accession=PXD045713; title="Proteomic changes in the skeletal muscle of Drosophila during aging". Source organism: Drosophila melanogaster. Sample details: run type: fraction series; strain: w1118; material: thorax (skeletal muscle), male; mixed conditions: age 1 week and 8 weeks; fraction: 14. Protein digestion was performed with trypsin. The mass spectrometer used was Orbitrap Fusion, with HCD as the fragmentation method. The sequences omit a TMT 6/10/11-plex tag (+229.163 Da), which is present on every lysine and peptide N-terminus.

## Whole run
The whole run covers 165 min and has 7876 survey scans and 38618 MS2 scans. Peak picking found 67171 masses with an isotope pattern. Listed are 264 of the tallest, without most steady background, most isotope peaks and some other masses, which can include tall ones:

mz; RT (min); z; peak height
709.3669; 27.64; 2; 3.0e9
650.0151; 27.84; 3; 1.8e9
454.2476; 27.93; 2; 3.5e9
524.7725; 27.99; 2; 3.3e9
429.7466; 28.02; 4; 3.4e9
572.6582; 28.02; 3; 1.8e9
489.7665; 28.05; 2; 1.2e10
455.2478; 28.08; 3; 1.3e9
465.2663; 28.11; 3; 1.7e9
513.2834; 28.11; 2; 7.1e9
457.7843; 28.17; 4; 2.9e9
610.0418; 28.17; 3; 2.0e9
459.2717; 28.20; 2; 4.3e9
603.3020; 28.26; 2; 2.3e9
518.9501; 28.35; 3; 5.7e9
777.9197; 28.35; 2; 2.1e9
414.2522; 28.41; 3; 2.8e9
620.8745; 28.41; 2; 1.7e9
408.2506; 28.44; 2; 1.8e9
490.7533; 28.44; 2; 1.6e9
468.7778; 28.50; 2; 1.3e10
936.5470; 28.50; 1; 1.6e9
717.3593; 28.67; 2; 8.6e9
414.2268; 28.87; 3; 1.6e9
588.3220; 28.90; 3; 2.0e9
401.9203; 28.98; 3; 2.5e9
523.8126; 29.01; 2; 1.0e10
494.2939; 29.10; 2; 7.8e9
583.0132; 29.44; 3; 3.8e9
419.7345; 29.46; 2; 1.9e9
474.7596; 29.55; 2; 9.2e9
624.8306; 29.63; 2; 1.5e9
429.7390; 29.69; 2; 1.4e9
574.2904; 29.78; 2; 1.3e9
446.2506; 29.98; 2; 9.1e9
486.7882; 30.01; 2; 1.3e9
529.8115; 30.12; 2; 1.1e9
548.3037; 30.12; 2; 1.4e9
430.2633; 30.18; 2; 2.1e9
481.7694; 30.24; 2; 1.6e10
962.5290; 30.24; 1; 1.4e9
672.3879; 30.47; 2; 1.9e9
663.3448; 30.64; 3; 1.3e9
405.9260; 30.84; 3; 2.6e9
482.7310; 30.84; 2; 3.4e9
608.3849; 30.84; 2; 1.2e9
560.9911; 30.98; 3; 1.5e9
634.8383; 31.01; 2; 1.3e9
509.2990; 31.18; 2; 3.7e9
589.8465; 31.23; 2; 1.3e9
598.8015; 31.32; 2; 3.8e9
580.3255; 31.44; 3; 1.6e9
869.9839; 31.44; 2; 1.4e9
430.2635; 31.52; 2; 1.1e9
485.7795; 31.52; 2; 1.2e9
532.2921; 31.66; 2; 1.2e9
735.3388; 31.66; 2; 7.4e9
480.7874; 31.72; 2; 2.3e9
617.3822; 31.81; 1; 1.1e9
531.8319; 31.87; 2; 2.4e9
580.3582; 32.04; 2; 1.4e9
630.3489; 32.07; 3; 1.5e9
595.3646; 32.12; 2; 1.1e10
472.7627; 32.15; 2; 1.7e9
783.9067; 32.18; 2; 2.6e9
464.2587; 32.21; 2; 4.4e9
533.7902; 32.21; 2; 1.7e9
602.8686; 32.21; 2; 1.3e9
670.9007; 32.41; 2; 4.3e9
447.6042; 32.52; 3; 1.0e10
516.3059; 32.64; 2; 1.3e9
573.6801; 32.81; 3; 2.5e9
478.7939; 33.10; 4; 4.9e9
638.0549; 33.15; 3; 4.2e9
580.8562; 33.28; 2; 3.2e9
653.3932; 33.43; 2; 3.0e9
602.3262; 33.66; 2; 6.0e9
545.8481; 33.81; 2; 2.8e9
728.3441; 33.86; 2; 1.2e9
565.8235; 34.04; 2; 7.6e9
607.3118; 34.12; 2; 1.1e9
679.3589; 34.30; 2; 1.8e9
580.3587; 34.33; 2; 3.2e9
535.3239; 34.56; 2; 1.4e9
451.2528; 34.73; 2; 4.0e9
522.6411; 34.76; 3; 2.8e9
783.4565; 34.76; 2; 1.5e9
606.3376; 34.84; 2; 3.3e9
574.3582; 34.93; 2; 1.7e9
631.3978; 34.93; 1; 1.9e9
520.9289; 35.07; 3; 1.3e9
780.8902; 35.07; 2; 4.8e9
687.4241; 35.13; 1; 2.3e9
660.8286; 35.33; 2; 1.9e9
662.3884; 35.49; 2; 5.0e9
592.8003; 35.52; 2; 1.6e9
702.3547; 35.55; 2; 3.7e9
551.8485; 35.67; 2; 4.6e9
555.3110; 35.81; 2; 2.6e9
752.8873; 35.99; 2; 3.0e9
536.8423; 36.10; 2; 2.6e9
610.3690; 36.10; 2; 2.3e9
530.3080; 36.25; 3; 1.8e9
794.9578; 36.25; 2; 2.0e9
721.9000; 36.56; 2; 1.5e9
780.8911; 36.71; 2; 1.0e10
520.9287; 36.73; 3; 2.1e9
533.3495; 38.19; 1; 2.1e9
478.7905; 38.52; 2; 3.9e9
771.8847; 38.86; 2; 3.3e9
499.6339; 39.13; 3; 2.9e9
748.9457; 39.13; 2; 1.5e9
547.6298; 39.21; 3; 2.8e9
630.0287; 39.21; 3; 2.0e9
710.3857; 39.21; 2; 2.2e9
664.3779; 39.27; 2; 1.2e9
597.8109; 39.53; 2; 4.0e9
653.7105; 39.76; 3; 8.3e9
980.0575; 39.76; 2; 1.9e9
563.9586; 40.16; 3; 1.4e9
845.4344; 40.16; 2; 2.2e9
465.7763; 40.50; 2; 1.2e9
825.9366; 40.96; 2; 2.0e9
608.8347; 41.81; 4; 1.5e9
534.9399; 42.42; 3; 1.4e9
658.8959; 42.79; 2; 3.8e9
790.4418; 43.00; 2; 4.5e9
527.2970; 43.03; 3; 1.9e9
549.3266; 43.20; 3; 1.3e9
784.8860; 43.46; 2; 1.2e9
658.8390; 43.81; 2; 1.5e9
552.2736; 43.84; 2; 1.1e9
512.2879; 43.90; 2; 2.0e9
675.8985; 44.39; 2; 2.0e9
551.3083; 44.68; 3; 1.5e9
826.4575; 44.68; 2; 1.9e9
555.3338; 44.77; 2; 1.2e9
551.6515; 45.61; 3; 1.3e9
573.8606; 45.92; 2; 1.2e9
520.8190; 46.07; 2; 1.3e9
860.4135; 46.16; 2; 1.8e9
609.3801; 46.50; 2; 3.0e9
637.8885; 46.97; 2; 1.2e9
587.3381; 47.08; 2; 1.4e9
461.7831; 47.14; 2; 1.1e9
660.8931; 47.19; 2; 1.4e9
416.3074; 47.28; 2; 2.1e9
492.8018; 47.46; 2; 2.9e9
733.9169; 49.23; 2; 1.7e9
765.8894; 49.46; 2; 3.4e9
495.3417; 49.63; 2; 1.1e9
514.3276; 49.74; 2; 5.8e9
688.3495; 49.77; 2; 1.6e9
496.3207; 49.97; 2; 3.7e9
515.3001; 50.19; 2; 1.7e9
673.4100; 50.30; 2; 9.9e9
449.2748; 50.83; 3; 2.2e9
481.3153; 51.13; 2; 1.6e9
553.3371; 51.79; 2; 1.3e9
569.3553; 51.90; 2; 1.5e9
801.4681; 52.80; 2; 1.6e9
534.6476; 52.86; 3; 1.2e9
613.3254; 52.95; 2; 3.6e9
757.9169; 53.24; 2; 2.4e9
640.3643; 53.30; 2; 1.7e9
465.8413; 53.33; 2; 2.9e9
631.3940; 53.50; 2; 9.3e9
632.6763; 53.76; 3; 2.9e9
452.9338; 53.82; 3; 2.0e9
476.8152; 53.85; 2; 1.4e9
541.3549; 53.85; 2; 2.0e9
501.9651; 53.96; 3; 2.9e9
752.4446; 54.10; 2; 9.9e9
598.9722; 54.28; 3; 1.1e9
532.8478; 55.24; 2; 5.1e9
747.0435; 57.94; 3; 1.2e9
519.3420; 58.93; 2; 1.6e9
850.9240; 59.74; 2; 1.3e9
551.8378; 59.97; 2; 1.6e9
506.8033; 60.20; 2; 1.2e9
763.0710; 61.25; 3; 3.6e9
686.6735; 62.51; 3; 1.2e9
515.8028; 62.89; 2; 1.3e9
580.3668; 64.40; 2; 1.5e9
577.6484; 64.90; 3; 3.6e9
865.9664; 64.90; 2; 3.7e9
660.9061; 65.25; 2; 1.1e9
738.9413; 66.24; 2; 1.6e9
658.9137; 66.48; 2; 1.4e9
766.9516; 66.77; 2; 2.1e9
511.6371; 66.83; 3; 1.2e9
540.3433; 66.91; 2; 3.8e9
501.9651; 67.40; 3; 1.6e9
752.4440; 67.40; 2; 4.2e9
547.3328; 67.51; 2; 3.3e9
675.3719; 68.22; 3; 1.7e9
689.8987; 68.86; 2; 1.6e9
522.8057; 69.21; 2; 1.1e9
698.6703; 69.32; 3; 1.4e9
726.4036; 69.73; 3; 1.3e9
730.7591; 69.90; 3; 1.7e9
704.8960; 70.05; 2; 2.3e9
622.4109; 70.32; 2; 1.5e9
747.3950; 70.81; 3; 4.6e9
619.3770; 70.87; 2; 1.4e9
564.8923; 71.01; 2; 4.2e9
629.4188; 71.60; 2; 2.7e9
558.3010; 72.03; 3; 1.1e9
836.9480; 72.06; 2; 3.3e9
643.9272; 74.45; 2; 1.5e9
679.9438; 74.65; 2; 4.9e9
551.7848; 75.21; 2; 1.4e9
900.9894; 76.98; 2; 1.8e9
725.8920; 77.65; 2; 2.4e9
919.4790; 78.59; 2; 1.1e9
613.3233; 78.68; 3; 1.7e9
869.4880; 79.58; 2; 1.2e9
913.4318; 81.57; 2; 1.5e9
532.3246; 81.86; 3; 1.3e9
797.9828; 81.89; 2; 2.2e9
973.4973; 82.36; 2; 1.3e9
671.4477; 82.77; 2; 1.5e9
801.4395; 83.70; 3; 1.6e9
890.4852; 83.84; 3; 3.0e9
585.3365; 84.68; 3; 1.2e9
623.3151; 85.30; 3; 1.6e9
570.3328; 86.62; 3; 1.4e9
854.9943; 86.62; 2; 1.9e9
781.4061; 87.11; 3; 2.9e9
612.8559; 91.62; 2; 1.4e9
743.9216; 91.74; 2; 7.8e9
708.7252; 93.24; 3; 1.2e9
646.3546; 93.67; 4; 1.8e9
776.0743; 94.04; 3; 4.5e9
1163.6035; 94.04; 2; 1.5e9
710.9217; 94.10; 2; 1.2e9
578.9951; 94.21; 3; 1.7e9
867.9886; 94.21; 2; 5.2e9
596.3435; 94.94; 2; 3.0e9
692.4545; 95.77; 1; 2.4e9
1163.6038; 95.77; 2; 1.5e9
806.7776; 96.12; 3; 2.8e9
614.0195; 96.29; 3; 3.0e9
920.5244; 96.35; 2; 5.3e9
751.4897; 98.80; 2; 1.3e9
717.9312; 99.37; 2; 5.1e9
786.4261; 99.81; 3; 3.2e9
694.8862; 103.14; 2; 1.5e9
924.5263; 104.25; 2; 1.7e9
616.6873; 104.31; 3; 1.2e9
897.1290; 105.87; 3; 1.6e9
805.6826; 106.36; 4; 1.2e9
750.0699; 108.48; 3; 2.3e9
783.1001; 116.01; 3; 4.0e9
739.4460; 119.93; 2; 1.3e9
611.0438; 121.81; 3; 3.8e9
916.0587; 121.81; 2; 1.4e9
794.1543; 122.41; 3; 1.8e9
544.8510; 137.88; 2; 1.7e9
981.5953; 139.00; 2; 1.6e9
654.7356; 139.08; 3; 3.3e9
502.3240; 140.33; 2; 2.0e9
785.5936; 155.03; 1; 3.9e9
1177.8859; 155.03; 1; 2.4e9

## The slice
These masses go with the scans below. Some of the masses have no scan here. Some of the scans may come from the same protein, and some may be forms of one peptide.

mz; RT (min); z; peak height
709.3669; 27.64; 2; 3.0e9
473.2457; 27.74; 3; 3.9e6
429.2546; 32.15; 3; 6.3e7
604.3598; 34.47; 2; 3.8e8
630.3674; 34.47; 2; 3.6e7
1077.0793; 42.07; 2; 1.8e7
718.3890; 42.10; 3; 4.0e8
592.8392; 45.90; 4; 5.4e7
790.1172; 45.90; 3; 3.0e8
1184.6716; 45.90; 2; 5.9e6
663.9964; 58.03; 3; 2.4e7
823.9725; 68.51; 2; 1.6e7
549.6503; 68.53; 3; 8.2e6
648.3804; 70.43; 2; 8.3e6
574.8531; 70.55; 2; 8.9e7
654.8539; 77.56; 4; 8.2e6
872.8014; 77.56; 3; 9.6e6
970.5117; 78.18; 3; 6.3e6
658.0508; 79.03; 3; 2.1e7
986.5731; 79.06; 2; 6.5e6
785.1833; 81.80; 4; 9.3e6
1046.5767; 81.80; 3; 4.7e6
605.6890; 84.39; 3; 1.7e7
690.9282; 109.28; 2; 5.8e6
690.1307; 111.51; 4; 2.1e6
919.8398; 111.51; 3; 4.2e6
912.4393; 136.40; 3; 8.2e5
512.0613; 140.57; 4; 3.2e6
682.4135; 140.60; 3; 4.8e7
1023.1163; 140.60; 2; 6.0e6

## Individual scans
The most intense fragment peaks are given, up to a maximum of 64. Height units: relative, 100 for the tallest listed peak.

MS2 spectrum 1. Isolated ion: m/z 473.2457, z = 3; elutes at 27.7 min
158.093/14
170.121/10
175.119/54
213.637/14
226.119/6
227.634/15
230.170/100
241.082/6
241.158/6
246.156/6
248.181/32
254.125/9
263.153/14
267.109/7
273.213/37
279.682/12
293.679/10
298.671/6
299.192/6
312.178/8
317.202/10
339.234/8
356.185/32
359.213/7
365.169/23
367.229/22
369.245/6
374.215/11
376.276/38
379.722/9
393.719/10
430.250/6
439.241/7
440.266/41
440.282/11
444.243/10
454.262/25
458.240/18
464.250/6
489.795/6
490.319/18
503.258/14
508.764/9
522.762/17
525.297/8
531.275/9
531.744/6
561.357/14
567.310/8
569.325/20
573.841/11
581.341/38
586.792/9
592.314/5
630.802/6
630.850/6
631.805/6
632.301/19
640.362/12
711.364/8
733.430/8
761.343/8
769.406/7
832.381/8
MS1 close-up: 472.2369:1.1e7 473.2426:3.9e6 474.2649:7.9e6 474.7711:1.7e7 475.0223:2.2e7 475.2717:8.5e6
Putative peptide: RAEAEEEQAR 99%
Protein: Stretchin-Mlck, isoform R (Strn-Mlck, A1ZA73)
Annotation: y1-NH3 (158.093); y1 (175.119); whole tag (230.170); y2 (246.156); b3++ (293.679); y3 (374.215); b5++ (393.719); b2-NH3 (440.282); b6++ (458.240); y4 (503.258); b7++ (522.762); b3-NH3 (569.325); b8++ (586.792); y5 (632.301); b4-NH3 (640.362); y6 (761.343); b5-NH3 (769.406); y7 (832.381)

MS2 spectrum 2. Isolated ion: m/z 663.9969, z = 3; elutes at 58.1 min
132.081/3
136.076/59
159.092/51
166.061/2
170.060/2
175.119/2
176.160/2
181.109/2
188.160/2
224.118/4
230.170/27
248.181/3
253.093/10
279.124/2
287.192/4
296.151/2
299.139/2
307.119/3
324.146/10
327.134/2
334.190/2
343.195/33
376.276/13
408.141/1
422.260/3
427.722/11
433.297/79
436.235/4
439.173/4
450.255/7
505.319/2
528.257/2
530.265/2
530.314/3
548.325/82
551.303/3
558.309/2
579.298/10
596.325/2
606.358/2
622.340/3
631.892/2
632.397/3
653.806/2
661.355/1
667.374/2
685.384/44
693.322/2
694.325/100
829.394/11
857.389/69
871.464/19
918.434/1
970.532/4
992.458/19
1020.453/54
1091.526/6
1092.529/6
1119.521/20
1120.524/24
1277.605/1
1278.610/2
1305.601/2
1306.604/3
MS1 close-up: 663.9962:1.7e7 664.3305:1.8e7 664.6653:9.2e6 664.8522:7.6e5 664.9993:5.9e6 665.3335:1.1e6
Putative peptide: GYEDYYVWHDGK 99%
Protein: alpha-glucosidase (CG8690-RA, E0R939)
Annotation: Imm-Y (136.076); Imm-W (159.092); whole tag (230.170); int HD (253.093); b1 (287.192); int WH-CO (296.151); int YY-CO (299.139); int WH (324.146); int YY (327.134); y4-H2O++ (334.190); y4++ (343.195); y1 (376.276); int YED (408.141); a2 (422.260); y5-NH3++ (427.722); y2 (433.297); y5++ (436.235); int WHD (439.173); b2 (450.255); y3-H2O (530.314); y3 (548.325); a3 (551.303); b3 (579.298); y4-H2O (667.374); y4 (685.384); b4 (694.325); a5 (829.394); b5 (857.389); y5 (871.464); y6 (970.532); a6 (992.458); b6 (1020.453); a7 (1091.526); a7 13C (1092.529); b7 (1119.521); b7 13C (1120.524); a8 (1277.605); a8 13C (1278.610); b8 (1305.601)

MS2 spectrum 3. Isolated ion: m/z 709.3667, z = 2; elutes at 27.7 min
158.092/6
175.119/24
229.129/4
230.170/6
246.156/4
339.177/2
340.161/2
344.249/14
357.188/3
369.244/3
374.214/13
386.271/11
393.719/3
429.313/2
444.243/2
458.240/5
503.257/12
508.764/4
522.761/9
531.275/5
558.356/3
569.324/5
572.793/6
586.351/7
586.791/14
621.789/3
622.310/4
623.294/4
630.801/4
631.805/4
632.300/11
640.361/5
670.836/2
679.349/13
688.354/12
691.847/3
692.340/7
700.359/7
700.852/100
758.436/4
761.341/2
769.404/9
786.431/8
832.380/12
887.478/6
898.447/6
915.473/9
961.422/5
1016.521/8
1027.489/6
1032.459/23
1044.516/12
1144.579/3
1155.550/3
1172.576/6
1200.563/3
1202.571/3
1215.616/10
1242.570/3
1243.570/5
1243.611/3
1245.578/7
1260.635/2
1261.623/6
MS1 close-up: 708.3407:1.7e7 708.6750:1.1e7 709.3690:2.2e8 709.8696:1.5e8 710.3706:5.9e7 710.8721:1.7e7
Same neutral mass as scan 1, in a different charge state and at about the same time. Shared peaks include scan 1's b8++, y1, y2, y3, y4, y5, y6 and y7.
Putative peptide: RAEAEEEQAR 99%
Protein: Stretchin-Mlck, isoform R (Strn-Mlck, A1ZA73)
Annotation: y1-NH3 (158.092); y1 (175.119); y2-NH3 (229.129); whole tag (230.170); y2 (246.156); y3-NH3 (357.188); y3 (374.214); b1 (386.271); b5++ (393.719); a2 (429.313); b6++ (458.240); y4 (503.257); b7++ (522.761); a3 (558.356); b3-NH3 (569.324); b3 (586.351); b8++ (586.791); b9++ (622.310); y5 (632.300); b4-NH3 (640.361); p-H2O++ (700.359); p-NH3++ (700.852); a5 (758.436); y6 (761.341); b5-NH3 (769.404); b5 (786.431); y7 (832.380); a6 (887.478); b6-NH3 (898.447); b6 (915.473); y8 (961.422); a7 (1016.521); b7-NH3 (1027.489); y9 (1032.459); b7 (1044.516); a8 (1144.579); b8-NH3 (1155.550); b8 (1172.576); a9 (1215.616); b9 (1243.611)

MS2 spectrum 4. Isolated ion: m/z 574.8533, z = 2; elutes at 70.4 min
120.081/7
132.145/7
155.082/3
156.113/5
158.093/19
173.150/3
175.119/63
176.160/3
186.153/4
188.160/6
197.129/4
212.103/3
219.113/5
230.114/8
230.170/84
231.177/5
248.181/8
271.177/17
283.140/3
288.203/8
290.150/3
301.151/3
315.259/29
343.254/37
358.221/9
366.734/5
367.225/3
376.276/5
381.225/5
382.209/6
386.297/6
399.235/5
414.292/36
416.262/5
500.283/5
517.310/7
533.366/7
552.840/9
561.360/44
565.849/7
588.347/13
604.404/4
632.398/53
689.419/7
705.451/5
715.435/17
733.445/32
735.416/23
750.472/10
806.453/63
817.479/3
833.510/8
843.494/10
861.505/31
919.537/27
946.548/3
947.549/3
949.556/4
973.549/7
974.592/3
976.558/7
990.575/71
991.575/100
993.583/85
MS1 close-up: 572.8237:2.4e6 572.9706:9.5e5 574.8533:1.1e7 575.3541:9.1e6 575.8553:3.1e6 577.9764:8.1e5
Putative peptide: LAFATQLR 99%
Protein: Stretchin-Mlck, isoform R (Strn-Mlck, A1ZA73)
Annotation: Imm-F (120.081); y1-NH3 (158.093); y1 (175.119); int TQ-H2O (212.103); int AF (219.113); int TQ (230.114); whole tag (230.170); whole tag 13C (231.177); y2-NH3 (271.177); int ATQ-H2O (283.140); y2 (288.203); int AFA (290.150); int ATQ (301.151); a1 (315.259); b1 (343.254); a2 (386.297); y3-NH3 (399.235); b2 (414.292); y3 (416.262); y4-NH3 (500.283); y4 (517.310); a3 (533.366); b3 (561.360); p-H2O++ (565.849); y5 (588.347); a4 (604.404); b4 (632.398); a5 (705.451); b5-H2O (715.435); b5 (733.445); y6 (735.416); y7 (806.453); a6 (833.510); b6-H2O (843.494); b6 (861.505); b7 (974.592)

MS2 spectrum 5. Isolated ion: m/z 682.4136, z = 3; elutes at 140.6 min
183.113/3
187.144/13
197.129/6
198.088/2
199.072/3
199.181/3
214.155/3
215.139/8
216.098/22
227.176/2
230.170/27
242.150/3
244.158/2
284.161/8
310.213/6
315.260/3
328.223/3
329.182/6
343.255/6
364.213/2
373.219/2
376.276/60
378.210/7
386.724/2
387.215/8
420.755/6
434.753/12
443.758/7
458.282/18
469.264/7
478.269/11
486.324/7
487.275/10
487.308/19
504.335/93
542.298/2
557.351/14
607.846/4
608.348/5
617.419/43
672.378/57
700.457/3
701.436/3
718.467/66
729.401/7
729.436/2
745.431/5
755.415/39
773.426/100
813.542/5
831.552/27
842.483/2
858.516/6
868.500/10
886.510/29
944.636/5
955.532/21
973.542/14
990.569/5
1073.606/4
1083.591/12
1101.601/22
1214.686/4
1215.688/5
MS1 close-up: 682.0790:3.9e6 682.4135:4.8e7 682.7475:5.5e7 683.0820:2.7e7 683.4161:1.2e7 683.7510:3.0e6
Putative peptide: IDVDTISQLLTLQK 99%
Protein: Muscle-specific protein 300 kDa, isoform G (Msp300, M9MRJ4)
Annotation: int TI-CO (187.144); int TI-H2O (197.129); int SQ-H2O (198.088); int LL-CO (199.181); int QL-CO (214.155); int TI (215.139); int SQ (216.098); int LL (227.176); whole tag (230.170); int QL (242.150); y2-NH3++ (244.158); int LLT-H2O (310.213); a1 (315.260); int LLT (328.223); int ISQ (329.182); b1 (343.255); y1 (376.276); b2 (458.282); y2-H2O (486.324); y2-NH3 (487.308); y2 (504.335); b3 (557.351); y3 (617.419); b4 (672.378); y4-H2O (700.457); y4-NH3 (701.436); y4 (718.467); a5 (745.431); b5-H2O (755.415); b5 (773.426); y5-H2O (813.542); y5 (831.552); a6 (858.516); b6-H2O (868.500); b6 (886.510); y6 (944.636); b7-H2O (955.532); b7 (973.542); a8 (1073.606); b8-H2O (1083.591); b8 (1101.601); b9 (1214.686); b9 13C (1215.688)

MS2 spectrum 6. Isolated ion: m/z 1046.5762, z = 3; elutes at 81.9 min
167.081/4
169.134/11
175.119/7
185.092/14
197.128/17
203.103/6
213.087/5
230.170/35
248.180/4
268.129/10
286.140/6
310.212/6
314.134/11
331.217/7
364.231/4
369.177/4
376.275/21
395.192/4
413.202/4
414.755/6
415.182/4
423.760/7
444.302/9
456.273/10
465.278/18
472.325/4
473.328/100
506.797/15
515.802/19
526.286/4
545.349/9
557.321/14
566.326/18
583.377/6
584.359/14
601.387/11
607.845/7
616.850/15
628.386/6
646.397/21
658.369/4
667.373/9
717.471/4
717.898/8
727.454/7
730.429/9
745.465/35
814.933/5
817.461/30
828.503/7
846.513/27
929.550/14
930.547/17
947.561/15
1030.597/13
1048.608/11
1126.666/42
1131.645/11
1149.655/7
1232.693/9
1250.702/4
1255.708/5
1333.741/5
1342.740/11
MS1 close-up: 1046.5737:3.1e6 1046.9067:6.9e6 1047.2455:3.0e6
Putative peptide: TITTVTTTTTTTETISEPVISEQPK 99%
Protein: Muscle-specific protein 300 kDa, isoform G (Msp300, M9MRJ4)
Annotation: int PV-CO (169.134); int TT-H2O (185.092); int PV (197.128); int TT (203.103); whole tag (230.170); int PVI (310.212); int SEP (314.134); b1 (331.217); y1 (376.275); int SEPV (413.202); b2 (444.302); y2 (473.328); y7-NH3++ (506.797); int PVISE (526.286); b3 (545.349); y3-H2O (583.377); y3-NH3 (584.359); y3 (601.387); b4-H2O (628.386); b4 (646.397); a5 (717.471); b5-H2O (727.454); y4 (730.429); b5 (745.465); y5 (817.461); b6-H2O (828.503); b6 (846.513); b7-H2O (929.550); y6 (930.547); b7 (947.561); b8-H2O (1030.597); b8 (1048.608); y8 (1126.666); b9-H2O (1131.645); b9 (1149.655); b10-H2O (1232.693); b10 (1250.702); y9 (1255.708); b11-H2O (1333.741); y10 (1342.740)

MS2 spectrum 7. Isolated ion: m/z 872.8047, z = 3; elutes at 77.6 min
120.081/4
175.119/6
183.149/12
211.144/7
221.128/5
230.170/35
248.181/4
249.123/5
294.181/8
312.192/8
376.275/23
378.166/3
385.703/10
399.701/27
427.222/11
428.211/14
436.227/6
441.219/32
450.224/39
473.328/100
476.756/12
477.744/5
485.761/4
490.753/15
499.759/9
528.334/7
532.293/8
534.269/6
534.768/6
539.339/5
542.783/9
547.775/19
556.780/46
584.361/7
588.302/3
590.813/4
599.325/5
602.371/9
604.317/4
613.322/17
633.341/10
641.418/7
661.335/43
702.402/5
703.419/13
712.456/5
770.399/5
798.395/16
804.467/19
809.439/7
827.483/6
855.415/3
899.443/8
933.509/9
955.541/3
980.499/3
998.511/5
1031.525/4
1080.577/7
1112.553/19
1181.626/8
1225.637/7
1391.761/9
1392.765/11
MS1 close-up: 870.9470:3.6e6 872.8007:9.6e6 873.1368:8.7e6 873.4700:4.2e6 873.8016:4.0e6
Putative peptide: STNEHTVNIPITFETTEPK 99%
Protein: Muscle-specific protein 300 kDa, isoform G (Msp300, M9MRJ4)
Annotation: Imm-F (120.081); int IP-CO (183.149); int IP (211.144); int TF-CO (221.128); whole tag (230.170); int TF (249.123); int PIT-H2O (294.181); int PIT (312.192); y1 (376.275); int TFE (378.166); b5++ (399.701); b6-H2O++ (441.219); b6++ (450.224); y2 (473.328); b7-H2O++ (490.753); b7++ (499.759); b3 (532.293); b8-H2O++ (547.775); b8++ (556.780); y3-H2O (584.361); int PITFE (588.302); y3 (602.371); b9-H2O++ (604.317); b9++ (613.322); a4 (633.341); b4 (661.335); y4 (703.419); a5 (770.399); b5 (798.395); y5 (804.467); b6 (899.443); y6 (933.509); b7-H2O (980.499); b7 (998.511); y7 (1080.577); b8 (1112.553); y8 (1181.626); b9 (1225.637); y10 (1391.761); y10 13C (1392.765)

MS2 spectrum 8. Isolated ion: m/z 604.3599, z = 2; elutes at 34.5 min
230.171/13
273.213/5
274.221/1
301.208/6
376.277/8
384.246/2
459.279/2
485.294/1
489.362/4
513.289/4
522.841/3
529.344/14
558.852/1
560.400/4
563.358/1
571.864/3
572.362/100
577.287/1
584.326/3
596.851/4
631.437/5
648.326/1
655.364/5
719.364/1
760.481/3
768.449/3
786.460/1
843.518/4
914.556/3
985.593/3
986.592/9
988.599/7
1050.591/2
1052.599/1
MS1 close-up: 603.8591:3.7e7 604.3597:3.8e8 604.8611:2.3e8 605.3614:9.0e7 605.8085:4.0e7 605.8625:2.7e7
Putative peptide: AM[Oxidation]EAALK 99%
Protein: Stretchin-Mlck, isoform R (Strn-Mlck, A1ZA73)
Annotation: whole tag (230.171); a1 (273.213); b1 (301.208); y1 (376.277); b2-CH4SO (384.246); y2 (489.362); b3-CH4SO (513.289); y3 (560.400); p-CH4SO++ (572.362); b3 (577.287); b4-CH4SO (584.326); y4 (631.437); b4 (648.326); b5-CH4SO (655.364); b5 (719.364); y5 (760.481); b6-CH4SO (768.449); y6-CH4SO (843.518)

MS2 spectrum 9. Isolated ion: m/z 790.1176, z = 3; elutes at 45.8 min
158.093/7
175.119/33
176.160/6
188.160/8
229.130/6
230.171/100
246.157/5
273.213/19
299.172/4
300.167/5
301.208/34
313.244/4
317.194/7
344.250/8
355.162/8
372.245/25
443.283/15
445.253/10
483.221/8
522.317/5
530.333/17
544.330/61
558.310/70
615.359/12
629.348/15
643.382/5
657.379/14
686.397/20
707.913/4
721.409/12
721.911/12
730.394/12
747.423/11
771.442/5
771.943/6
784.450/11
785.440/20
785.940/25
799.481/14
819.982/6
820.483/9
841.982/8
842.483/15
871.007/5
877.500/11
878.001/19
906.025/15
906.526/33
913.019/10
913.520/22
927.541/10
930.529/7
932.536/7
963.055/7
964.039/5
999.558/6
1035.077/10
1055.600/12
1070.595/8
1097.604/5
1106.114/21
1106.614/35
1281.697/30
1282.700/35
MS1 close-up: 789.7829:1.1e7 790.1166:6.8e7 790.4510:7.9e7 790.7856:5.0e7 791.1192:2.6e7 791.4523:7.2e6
Putative peptide: AAADATKPEQQLAAVQAAR 99%
Protein: Karyopherin alpha 3 (Kap-alpha3, O76522)
Annotation: y1-NH3 (158.093); y1 (175.119); y2-NH3 (229.130); whole tag (230.171); y2 (246.157); a1 (273.213); int AVQ (299.172); y3-NH3 (300.167); b1 (301.208); y3 (317.194); a2 (344.250); int PEQ (355.162); b2 (372.245); b3 (443.283); y4 (445.253); int PEQQ (483.221); b4 (558.310); y6 (615.359); b5 (629.348); b9++ (657.379); y7 (686.397); b10++ (721.409); b10++ 13C (721.911); b6 (730.394); p-NH3+++ (784.450); b11++ (785.440); b11++ 13C (785.940); y8 (799.481); y13++ (819.982); y13++ 13C (820.483); b12++ (841.982); b12++ 13C (842.483); b13++ (877.500); b13++ 13C (878.001); y15++ (906.025); b14++ (913.019); b14++ 13C (913.520); y9 (927.541); y10 (1055.600); y12 (1281.697); y12 13C (1282.700)

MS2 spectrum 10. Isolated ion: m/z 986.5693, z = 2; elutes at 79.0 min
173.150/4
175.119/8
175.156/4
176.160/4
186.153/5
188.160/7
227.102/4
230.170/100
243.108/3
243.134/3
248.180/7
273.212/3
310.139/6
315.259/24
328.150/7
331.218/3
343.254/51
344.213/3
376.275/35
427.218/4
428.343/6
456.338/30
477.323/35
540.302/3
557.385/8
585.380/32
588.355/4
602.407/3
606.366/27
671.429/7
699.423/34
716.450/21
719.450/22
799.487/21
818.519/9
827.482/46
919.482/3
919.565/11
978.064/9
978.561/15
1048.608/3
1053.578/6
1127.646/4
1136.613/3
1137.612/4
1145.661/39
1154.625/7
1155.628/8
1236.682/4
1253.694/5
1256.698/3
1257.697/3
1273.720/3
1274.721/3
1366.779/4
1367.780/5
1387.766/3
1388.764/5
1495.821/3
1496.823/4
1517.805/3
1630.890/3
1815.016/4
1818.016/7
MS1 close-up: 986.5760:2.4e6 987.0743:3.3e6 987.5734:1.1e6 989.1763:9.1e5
Putative peptide: LLENQPETVIETK 99%
Protein: Muscle-specific protein 300 kDa, isoform G (Msp300, M9MRJ4)
Annotation: int PE (227.102); whole tag (230.170); int NQ (243.108); int LE (243.134); int PET-H2O (310.139); a1 (315.259); int PET (328.150); b1 (343.254); y1 (376.275); int PETV (427.218); a2 (428.343); b2 (456.338); y2 (477.323); int PETVI (540.302); a3 (557.385); b3 (585.380); y3-H2O (588.355); y3 (606.366); a4 (671.429); b4 (699.423); y4 (719.450); a5 (799.487); y5 (818.519); b5 (827.482); y6 (919.565); p-NH3++ (978.064); p-NH3++ 13C (978.561); y7 (1048.608); b7 (1053.578); y8-H2O (1127.646); b8-H2O (1136.613); y8 (1145.661); b8 (1154.625); b8 13C (1155.628); b9 (1253.694); y9-NH3 (1256.698); y9-NH3 13C (1257.697); y9 (1273.720); y9 13C (1274.721); b10 (1366.779); b10 13C (1367.780); y10 (1387.766); y10 13C (1388.764); b11 (1495.821); b11 13C (1496.823)

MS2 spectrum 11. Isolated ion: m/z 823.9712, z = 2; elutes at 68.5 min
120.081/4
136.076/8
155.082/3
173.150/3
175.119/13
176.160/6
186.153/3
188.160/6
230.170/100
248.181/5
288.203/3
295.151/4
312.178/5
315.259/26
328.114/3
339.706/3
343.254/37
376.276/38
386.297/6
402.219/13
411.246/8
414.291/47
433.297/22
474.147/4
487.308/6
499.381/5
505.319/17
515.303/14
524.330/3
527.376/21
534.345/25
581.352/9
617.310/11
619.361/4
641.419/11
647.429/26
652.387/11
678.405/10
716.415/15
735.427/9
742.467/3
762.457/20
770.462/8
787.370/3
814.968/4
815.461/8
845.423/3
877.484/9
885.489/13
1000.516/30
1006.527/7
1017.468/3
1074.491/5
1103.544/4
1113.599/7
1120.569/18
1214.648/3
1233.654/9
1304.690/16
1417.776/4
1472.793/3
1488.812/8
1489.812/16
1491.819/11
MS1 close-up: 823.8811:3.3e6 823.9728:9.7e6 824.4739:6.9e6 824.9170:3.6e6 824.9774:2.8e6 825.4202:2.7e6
Putative peptide: IAINEDDITGK 99%
Protein: SD03094p (mop, Q960G3)
Annotation: whole tag (230.170); a1 (315.259); b1 (343.254); y1 (376.276); a2 (386.297); b2 (414.291); y2 (433.297); int NEDD (474.147); a3 (499.381); b3 (527.376); y3 (534.345); b4 (641.419); y4 (647.429); a5 (742.467); y5 (762.457); b5 (770.462); p-H2O++ (814.968); p-NH3++ (815.461); y6 (877.484); b6 (885.489); b7 (1000.516); y7 (1006.527); y8-NH3 (1103.544); b8 (1113.599); y8 (1120.569); b9 (1214.648); y9 (1233.654); y10 (1304.690)

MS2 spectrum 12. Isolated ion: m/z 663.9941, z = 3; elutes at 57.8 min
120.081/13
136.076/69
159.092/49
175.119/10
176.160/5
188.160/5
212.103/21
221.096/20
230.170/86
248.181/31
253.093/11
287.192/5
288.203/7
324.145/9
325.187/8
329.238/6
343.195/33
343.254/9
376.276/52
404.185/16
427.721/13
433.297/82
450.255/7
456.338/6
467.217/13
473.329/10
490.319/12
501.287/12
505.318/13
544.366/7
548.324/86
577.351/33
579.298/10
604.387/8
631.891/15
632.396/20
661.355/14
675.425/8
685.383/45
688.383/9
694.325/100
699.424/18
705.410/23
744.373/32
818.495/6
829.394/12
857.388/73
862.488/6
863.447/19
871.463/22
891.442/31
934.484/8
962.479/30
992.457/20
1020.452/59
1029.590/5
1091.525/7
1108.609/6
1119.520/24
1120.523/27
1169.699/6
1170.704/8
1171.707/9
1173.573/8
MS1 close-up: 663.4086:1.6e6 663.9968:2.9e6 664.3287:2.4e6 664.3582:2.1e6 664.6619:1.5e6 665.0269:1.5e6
The same precursor as scan 2 and at about the same time. The peaks in common include that scan's b6, b7, y1, y2, y3, y4, y4++ and y5.
Putative peptide: GYEDYYVWHDGK 99%
Protein: alpha-glucosidase (CG8690-RA, E0R939)
Annotation: Imm-Y (136.076); Imm-W (159.092); whole tag (230.170); int HD (253.093); b1 (287.192); int WH (324.145); y4++ (343.195); y1 (376.276); y5-NH3++ (427.721); y2 (433.297); b2 (450.255); y3 (548.324); b3 (579.298); y4 (685.383); b4 (694.325); a5 (829.394); b5 (857.388); y5 (871.463); a6 (992.457); b6 (1020.452); a7 (1091.525); b7 (1119.520); b7 13C (1120.523)

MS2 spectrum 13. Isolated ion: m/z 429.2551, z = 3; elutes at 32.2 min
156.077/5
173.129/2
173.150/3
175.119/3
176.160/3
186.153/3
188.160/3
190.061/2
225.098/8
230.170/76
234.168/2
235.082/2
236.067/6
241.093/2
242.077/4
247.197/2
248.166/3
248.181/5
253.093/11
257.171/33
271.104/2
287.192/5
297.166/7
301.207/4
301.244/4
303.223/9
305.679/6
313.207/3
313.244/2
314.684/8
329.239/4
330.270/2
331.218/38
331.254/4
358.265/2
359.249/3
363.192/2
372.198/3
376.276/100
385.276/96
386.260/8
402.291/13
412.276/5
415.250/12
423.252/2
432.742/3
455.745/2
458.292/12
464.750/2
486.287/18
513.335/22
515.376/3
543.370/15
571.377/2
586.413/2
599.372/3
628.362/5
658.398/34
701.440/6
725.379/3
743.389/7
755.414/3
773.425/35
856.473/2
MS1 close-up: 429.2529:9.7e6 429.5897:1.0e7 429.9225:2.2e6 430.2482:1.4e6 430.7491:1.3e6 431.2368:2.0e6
Putative peptide: TVLDDHK 99%
Protein: alpha-glucosidase (CG8690-RA, E0R939)
Annotation: int DH-CO (225.098); whole tag (230.170); int DH (253.093); y2++ (257.171); a1 (303.223); y3-H2O++ (305.679); y3++ (314.684); b1 (331.218); y1-H2O (358.265); y1-NH3 (359.249); y4-H2O++ (363.192); y4++ (372.198); y1 (376.276); a2 (402.291); b2-H2O (412.276); p-H2O+++ (423.252); b6++ (455.745); y2 (513.335); a3 (515.376); b3 (543.370); y3 (628.362); b4 (658.398); y4-H2O (725.379); y4 (743.389); b5-H2O (755.414); b5 (773.425); y5 (856.473)

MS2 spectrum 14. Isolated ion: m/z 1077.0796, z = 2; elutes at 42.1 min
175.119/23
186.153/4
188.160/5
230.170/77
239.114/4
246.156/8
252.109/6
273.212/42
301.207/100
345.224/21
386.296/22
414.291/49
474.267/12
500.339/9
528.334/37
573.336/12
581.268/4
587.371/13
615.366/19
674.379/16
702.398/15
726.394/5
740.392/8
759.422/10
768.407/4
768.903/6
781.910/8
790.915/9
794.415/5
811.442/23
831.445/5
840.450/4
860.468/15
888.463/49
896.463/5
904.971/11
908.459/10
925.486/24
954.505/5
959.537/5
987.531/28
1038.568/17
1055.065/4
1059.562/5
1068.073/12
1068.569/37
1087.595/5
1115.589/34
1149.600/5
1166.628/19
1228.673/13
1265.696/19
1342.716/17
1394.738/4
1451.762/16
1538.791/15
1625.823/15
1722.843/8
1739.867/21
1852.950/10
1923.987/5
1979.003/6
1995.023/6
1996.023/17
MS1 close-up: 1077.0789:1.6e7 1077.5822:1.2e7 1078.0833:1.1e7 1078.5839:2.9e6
Putative peptide: AINSSGEVQINHTVEVAR 99%
Protein: Stretchin-Mlck, isoform R (Strn-Mlck, A1ZA73)
Annotation: y1 (175.119); whole tag (230.170); int HT (239.114); y2 (246.156); int NH (252.109); a1 (273.212); b1 (301.207); y3 (345.224); a2 (386.296); b2 (414.291); y4 (474.267); a3 (500.339); b3 (528.334); y5 (573.336); a4 (587.371); b4 (615.366); y6 (674.379); b5 (702.398); b12++ (740.392); b6 (759.422); b13-H2O++ (781.910); b13++ (790.915); y7-NH3 (794.415); y7 (811.442); b14-H2O++ (831.445); b14++ (840.450); a7 (860.468); b7 (888.463); b15-NH3++ (896.463); b15++ (904.971); y8-NH3 (908.459); y8 (925.486); b16++ (954.505); a8 (959.537); b8 (987.531); y9 (1038.568); p-H2O++ (1068.073); p-NH3++ (1068.569); a9 (1087.595); b9 (1115.589); y10-NH3 (1149.600); y10 (1166.628); b10 (1228.673); y11 (1265.696); b11 (1342.716); y12 (1394.738); y13 (1451.762); y14 (1538.791); y15 (1625.823); y16-NH3 (1722.843); y16 (1739.867); y17 (1852.950)

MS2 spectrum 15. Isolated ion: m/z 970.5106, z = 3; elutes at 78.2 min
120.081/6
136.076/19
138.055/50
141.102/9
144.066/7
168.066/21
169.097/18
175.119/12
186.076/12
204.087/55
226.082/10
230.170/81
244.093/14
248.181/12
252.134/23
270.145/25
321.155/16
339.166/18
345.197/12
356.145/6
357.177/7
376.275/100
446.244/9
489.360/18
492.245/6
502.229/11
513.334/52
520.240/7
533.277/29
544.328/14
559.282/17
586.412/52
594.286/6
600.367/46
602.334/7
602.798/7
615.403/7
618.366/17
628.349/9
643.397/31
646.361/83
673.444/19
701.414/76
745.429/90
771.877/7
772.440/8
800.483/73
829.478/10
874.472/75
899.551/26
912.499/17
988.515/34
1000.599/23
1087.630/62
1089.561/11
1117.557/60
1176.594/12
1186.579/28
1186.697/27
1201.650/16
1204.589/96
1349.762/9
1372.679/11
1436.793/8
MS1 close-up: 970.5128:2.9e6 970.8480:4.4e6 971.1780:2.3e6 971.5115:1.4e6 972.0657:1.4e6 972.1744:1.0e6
Putative peptide: DTSIVENESPATSYVSTVVTSHK 99%
Protein: Muscle-specific protein 300 kDa, isoform G (Msp300, M9MRJ4)
Annotation: Imm-Y (136.076); int PA-CO (141.102); int PA (169.097); int EN-H2O (226.082); whole tag (230.170); int EN (244.093); int PAT-H2O (252.134); int PAT (270.145); b1 (345.197); int SPAT (357.177); y1 (376.275); b2 (446.244); y2 (513.334); int PATSY (520.240); b3 (533.277); y3 (600.367); a4 (618.366); b4-H2O (628.349); b4 (646.361); y4 (701.414); b5 (745.429); y5 (800.483); b6 (874.472); y6 (899.551); b7 (988.515); y7 (1000.599); y8 (1087.630); a8 (1089.561); b8 (1117.557); a9 (1176.594); b9-H2O (1186.579); y9 (1186.697); b9 (1204.589); y10 (1349.762); b11 (1372.679); y11 (1436.793)

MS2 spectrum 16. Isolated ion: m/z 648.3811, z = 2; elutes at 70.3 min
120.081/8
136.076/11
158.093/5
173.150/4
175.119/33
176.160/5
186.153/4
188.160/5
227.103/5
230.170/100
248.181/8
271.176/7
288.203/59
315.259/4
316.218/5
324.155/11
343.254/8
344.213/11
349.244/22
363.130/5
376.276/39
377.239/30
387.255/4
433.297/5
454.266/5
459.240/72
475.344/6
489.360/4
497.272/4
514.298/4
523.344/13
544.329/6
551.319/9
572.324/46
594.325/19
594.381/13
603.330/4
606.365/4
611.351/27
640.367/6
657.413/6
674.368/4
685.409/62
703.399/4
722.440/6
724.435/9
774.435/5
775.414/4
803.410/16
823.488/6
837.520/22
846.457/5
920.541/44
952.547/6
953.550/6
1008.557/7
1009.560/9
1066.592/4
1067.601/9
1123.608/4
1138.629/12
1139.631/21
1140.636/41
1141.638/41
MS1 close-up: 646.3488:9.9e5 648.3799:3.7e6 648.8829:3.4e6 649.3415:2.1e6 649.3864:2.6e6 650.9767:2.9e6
Putative peptide: NDILPPELR 99%
Protein: 28S ribosomal protein S14, mitochondrial (A0JQ38)
Annotation: y1-NH3 (158.093); y1 (175.119); int PE (227.103); whole tag (230.170); y2-NH3 (271.176); y2 (288.203); a1 (316.218); int PPE (324.155); b1 (344.213); b2 (459.240); y4-NH3 (497.272); y4 (514.298); a3 (544.329); b3 (572.324); y5-NH3 (594.325); y5 (611.351); a4 (657.413); b4 (685.409); y6 (724.435); y7 (837.520); y8 (952.547); y8 13C (953.550); b7 (1008.557); b7 13C (1009.560)

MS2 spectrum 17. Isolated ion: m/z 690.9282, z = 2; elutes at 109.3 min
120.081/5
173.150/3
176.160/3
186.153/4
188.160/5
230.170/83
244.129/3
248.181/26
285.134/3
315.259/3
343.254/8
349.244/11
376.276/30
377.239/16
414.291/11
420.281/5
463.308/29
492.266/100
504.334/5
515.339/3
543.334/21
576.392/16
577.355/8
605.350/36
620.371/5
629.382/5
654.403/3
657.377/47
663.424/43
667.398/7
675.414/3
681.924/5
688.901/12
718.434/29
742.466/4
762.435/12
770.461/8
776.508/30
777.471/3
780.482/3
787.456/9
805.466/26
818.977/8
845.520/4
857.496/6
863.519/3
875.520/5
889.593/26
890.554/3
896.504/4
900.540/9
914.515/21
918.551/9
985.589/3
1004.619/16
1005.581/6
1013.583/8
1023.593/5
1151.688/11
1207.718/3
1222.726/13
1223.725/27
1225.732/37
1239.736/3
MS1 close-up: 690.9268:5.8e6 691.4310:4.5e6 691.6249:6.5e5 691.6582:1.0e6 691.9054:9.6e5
Putative peptide: FDILSLSK 99%
Protein: Muscle-specific protein 300 kDa, isoform G (Msp300, M9MRJ4)
Annotation: Imm-F (120.081); whole tag (230.170); a1 (349.244); y1 (376.276); b1 (377.239); y2 (463.308); b2 (492.266); y3 (576.392); a3 (577.355); b3 (605.350); y4 (663.424); p-H2O++ (681.924); b4 (718.434); y5 (776.508); a5 (777.471); b5-H2O (787.456); b5 (805.466); y6 (889.593); a6 (890.554); b6-H2O (900.540); b6 (918.551); y7 (1004.619); b7 (1005.581)

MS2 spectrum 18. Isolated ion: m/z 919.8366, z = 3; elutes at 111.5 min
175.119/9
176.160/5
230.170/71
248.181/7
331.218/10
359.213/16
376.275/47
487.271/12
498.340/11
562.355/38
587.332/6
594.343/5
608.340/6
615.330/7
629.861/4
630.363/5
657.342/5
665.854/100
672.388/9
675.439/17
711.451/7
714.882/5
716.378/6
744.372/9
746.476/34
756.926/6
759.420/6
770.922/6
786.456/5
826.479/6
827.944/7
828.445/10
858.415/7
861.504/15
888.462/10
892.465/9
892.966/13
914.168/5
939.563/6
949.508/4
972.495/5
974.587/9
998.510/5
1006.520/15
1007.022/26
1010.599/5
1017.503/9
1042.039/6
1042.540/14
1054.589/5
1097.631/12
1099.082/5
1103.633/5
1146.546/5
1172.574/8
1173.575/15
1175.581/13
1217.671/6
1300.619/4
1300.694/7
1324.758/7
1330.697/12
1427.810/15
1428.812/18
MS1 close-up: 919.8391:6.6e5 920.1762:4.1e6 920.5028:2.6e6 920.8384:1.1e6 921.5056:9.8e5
Putative peptide: EQQENKDPLNELDALWK 99%
Protein: SD03094p (mop, Q960G3)
Annotation: whole tag (230.170); a1 (331.218); b1 (359.213); y1 (376.275); b2 (487.271); y2 (562.355); a3 (587.332); b6++ (608.340); b3 (615.330); b7-NH3++ (657.342); b7++ (665.854); y3 (675.439); a4 (716.378); b4 (744.372); y4 (746.476); b9++ (770.922); b10++ (827.944); b10++ 13C (828.445); b5 (858.415); y5 (861.504); b11++ (892.465); b11++ 13C (892.966); p-NH3+++ (914.168); y6 (974.587); b13++ (1006.520); b13++ 13C (1007.022); b14++ (1042.039); b14++ 13C (1042.540); y7 (1103.633); y8 (1217.671); b7 (1330.697); y10 (1427.810); y10 13C (1428.812)

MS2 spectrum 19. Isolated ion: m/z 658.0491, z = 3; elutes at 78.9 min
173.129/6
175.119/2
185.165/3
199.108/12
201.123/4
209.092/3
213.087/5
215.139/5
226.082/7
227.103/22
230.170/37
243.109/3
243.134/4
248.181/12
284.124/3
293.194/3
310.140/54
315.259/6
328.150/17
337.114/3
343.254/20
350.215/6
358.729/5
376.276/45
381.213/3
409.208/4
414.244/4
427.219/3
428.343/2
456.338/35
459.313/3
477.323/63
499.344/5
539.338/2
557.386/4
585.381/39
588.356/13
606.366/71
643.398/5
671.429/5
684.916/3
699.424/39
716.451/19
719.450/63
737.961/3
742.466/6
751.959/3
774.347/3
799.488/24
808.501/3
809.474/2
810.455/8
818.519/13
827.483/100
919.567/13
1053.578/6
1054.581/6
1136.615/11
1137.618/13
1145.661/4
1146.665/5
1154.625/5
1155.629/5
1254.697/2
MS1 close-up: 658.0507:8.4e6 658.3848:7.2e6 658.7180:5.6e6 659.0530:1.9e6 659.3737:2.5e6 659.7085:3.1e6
The same neutral mass as scan 10, in a different charge state and at about the same time. Shared peaks include that scan's b8, y1, y2, y3, y4, y5, y6 and y8.
Putative peptide: LLENQPETVIETK 99%
Protein: Muscle-specific protein 300 kDa, isoform G (Msp300, M9MRJ4)
Annotation: int TV-CO (173.129); int PE-CO (199.108); int TV (201.123); int PE-H2O (209.092); int LE-CO (215.139); int PE (227.103); whole tag (230.170); int NQ (243.109); int LE (243.134); int PET-H2O (310.140); a1 (315.259); int PET (328.150); b1 (343.254); y1 (376.276); int PETV (427.219); a2 (428.343); b2 (456.338); y2-H2O (459.313); y2 (477.323); a3 (557.386); b3 (585.381); y3-H2O (588.356); y3 (606.366); a4 (671.429); b4 (699.424); y4 (719.450); a5 (799.488); b5-H2O (809.474); b5-NH3 (810.455); y5 (818.519); b5 (827.483); y6 (919.567); b7 (1053.578); b7 13C (1054.581); b8-H2O (1136.615); b8-H2O 13C (1137.618); y8 (1145.661); y8 13C (1146.665); b8 (1154.625); b8 13C (1155.629)

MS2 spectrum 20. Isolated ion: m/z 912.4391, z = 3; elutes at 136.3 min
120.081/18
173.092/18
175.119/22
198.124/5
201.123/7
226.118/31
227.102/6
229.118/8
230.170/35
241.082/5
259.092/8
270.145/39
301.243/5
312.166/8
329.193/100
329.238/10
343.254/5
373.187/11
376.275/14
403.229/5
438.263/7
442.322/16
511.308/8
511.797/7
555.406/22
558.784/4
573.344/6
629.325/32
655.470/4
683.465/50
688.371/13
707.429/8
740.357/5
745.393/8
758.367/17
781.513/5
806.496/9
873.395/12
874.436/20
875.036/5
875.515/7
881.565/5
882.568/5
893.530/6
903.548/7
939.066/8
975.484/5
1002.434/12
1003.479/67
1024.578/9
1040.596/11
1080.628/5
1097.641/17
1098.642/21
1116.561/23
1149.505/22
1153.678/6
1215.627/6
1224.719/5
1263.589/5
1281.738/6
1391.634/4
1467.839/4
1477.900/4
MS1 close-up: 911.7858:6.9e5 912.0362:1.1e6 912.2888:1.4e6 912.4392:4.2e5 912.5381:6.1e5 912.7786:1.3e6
Putative peptide: ITEDGEEIVEEIFEDEPEVER 99%
Protein: Muscle-specific protein 300 kDa, isoform G (Msp300, M9MRJ4)
Annotation: Imm-F (120.081); y1 (175.119); whole tag (230.170); b1 (343.254); y3 (403.229); b3 (573.344); y5 (629.325); b4 (688.371); y6-H2O (740.357); b5 (745.393); y6 (758.367); y7 (873.395); b6 (874.436); a7 (975.484); y8 (1002.434); b7 (1003.479); b8 (1116.561); y9 (1149.505); b9 (1215.627); y11 (1391.634)

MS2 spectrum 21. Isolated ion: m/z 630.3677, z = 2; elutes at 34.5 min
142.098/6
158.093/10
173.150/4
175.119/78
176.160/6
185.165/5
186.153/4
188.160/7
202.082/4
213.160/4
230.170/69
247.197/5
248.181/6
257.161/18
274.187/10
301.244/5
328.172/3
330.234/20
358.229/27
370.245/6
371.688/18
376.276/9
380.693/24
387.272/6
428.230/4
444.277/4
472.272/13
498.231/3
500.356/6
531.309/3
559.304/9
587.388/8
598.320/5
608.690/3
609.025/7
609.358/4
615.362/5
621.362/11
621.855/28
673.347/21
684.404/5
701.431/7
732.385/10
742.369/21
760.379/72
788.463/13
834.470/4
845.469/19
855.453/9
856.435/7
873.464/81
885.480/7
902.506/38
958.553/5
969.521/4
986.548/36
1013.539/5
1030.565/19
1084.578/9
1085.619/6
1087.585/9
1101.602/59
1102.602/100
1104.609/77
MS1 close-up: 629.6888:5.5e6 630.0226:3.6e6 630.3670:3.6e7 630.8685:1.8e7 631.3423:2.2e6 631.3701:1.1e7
Putative peptide: QNSNSLIVR 99%
Protein: GH12831p (CG17837, Q9I7I3)
Annotation: y1-NH3 (158.093); y1 (175.119); int IV-CO (185.165); int NS (202.082); int IV (213.160); whole tag (230.170); y2-NH3 (257.161); y2 (274.187); a1 (330.234); b1 (358.229); y3-NH3 (370.245); y3 (387.272); a2 (444.277); b2 (472.272); y4 (500.356); a3 (531.309); b3 (559.304); y5 (587.388); p-H2O++ (621.362); p-NH3++ (621.855); b4 (673.347); y6-NH3 (684.404); y6 (701.431); a5 (732.385); b5-H2O (742.369); b5 (760.379); y7 (788.463); a6 (845.469); b6-H2O (855.453); b6-NH3 (856.435); b6 (873.464); y8-NH3 (885.480); y8 (902.506); a7 (958.553); b7-NH3 (969.521); b7 (986.548); b8 (1085.619)

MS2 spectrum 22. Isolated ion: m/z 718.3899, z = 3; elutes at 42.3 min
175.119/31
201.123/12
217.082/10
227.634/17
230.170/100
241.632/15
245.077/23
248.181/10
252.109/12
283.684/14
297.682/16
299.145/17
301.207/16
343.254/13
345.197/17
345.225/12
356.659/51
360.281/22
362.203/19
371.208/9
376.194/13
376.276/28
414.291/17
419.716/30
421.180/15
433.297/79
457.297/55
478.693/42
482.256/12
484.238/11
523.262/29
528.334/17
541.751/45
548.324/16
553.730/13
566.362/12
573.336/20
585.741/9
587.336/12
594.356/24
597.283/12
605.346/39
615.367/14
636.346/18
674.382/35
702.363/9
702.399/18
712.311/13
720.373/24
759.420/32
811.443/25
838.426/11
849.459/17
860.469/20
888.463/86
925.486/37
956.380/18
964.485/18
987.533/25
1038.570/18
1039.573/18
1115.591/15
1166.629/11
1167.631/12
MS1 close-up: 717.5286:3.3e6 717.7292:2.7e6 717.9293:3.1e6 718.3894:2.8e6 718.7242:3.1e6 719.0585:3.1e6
Same neutral mass as scan 14, at another charge and at about the same time. Recurring here: that scan's y1, y3, y5, y6, y7, y8, y9 and y10.
Putative peptide: AINSSGEVQINHTVEVAR 99%
Protein: Stretchin-Mlck, isoform R (Strn-Mlck, A1ZA73)
Annotation: y1 (175.119); whole tag (230.170); b1 (301.207); y3 (345.225); b2 (414.291); b3 (528.334); y5 (573.336); b4 (615.367); y6 (674.382); b5 (702.399); b6 (759.420); y7 (811.443); a7 (860.469); b7 (888.463); y8 (925.486); b8 (987.533); y9 (1038.570); y9 13C (1039.573); b9 (1115.591); y10 (1166.629); y10 13C (1167.631)

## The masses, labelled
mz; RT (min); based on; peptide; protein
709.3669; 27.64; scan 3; RAEAEEEQAR; Strn-Mlck
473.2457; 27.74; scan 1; RAEAEEEQAR; Strn-Mlck
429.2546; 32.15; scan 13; TVLDDHK; alpha-glucosidase (E0R939)
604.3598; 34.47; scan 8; AM[Oxidation]EAALK; Strn-Mlck
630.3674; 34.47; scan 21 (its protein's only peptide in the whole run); QNSNSLIVR; GH12831p (Q9I7I3) (rests on one peptide)
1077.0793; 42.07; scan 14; AINSSGEVQINHTVEVAR; Strn-Mlck
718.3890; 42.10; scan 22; AINSSGEVQINHTVEVAR; Strn-Mlck
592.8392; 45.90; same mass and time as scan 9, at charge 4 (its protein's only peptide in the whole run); AAADATKPEQQLAAVQAAR; Kap-alpha3 (rests on one peptide)
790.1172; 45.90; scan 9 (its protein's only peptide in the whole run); AAADATKPEQQLAAVQAAR; Kap-alpha3 (rests on one peptide)
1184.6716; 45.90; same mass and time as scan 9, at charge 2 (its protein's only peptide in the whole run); AAADATKPEQQLAAVQAAR; Kap-alpha3 (rests on one peptide)
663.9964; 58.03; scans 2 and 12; GYEDYYVWHDGK; alpha-glucosidase (E0R939)
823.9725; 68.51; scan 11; IAINEDDITGK; mop
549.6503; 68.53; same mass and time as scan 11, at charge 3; IAINEDDITGK; mop
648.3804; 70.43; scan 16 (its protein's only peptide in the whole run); NDILPPELR; 28S ribosomal protein S14, mitochondrial (A0JQ38) (rests on one peptide)
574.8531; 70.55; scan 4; LAFATQLR; Strn-Mlck
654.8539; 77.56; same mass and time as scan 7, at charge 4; STNEHTVNIPITFETTEPK; Msp300
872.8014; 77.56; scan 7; STNEHTVNIPITFETTEPK; Msp300
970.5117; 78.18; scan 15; DTSIVENESPATSYVSTVVTSHK; Msp300
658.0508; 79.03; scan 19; LLENQPETVIETK; Msp300
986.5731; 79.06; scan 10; LLENQPETVIETK; Msp300
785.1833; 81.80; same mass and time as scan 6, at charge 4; TITTVTTTTTTTETISEPVISEQPK; Msp300
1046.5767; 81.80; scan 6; TITTVTTTTTTTETISEPVISEQPK; Msp300
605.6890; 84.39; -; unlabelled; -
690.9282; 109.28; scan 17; FDILSLSK; Msp300
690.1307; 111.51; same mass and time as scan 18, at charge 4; EQQENKDPLNELDALWK; mop
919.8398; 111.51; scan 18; EQQENKDPLNELDALWK; mop
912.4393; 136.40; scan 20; ITEDGEEIVEEIFEDEPEVER; Msp300
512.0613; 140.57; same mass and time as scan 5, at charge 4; IDVDTISQLLTLQK; Msp300
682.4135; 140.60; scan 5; IDVDTISQLLTLQK; Msp300
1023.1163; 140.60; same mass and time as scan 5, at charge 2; IDVDTISQLLTLQK; Msp300

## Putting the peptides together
- Scans 1, 3, 4, 8, 14 and 22: 4 peptides of Stretchin-Mlck, isoform R (Strn-Mlck, A1ZA73). These scans cover residues 629-646, 673-679, 688-697 and 715-722 of its 1918 residues.
- Scans 2, 12 and 13: 2 peptides of alpha-glucosidase (CG8690-RA, E0R939). These scans cover residues 157-168 and 295-301 of its 597 residues.
- Scans 5, 6, 7, 10, 15, 17, 19 and 20: 7 peptides of Muscle-specific protein 300 kDa, isoform G (Msp300, M9MRJ4). These scans cover residues 1659-1679, 1759-1771, 2796-2803, 5010-5034, 7993-8011, 8879-8901 and 9001-9014 of its 13540 residues.
- Scans 11 and 18: 2 peptides of SD03094p (mop, Q960G3). These scans cover residues 580-590 and 1820-1836 of its 1838 residues.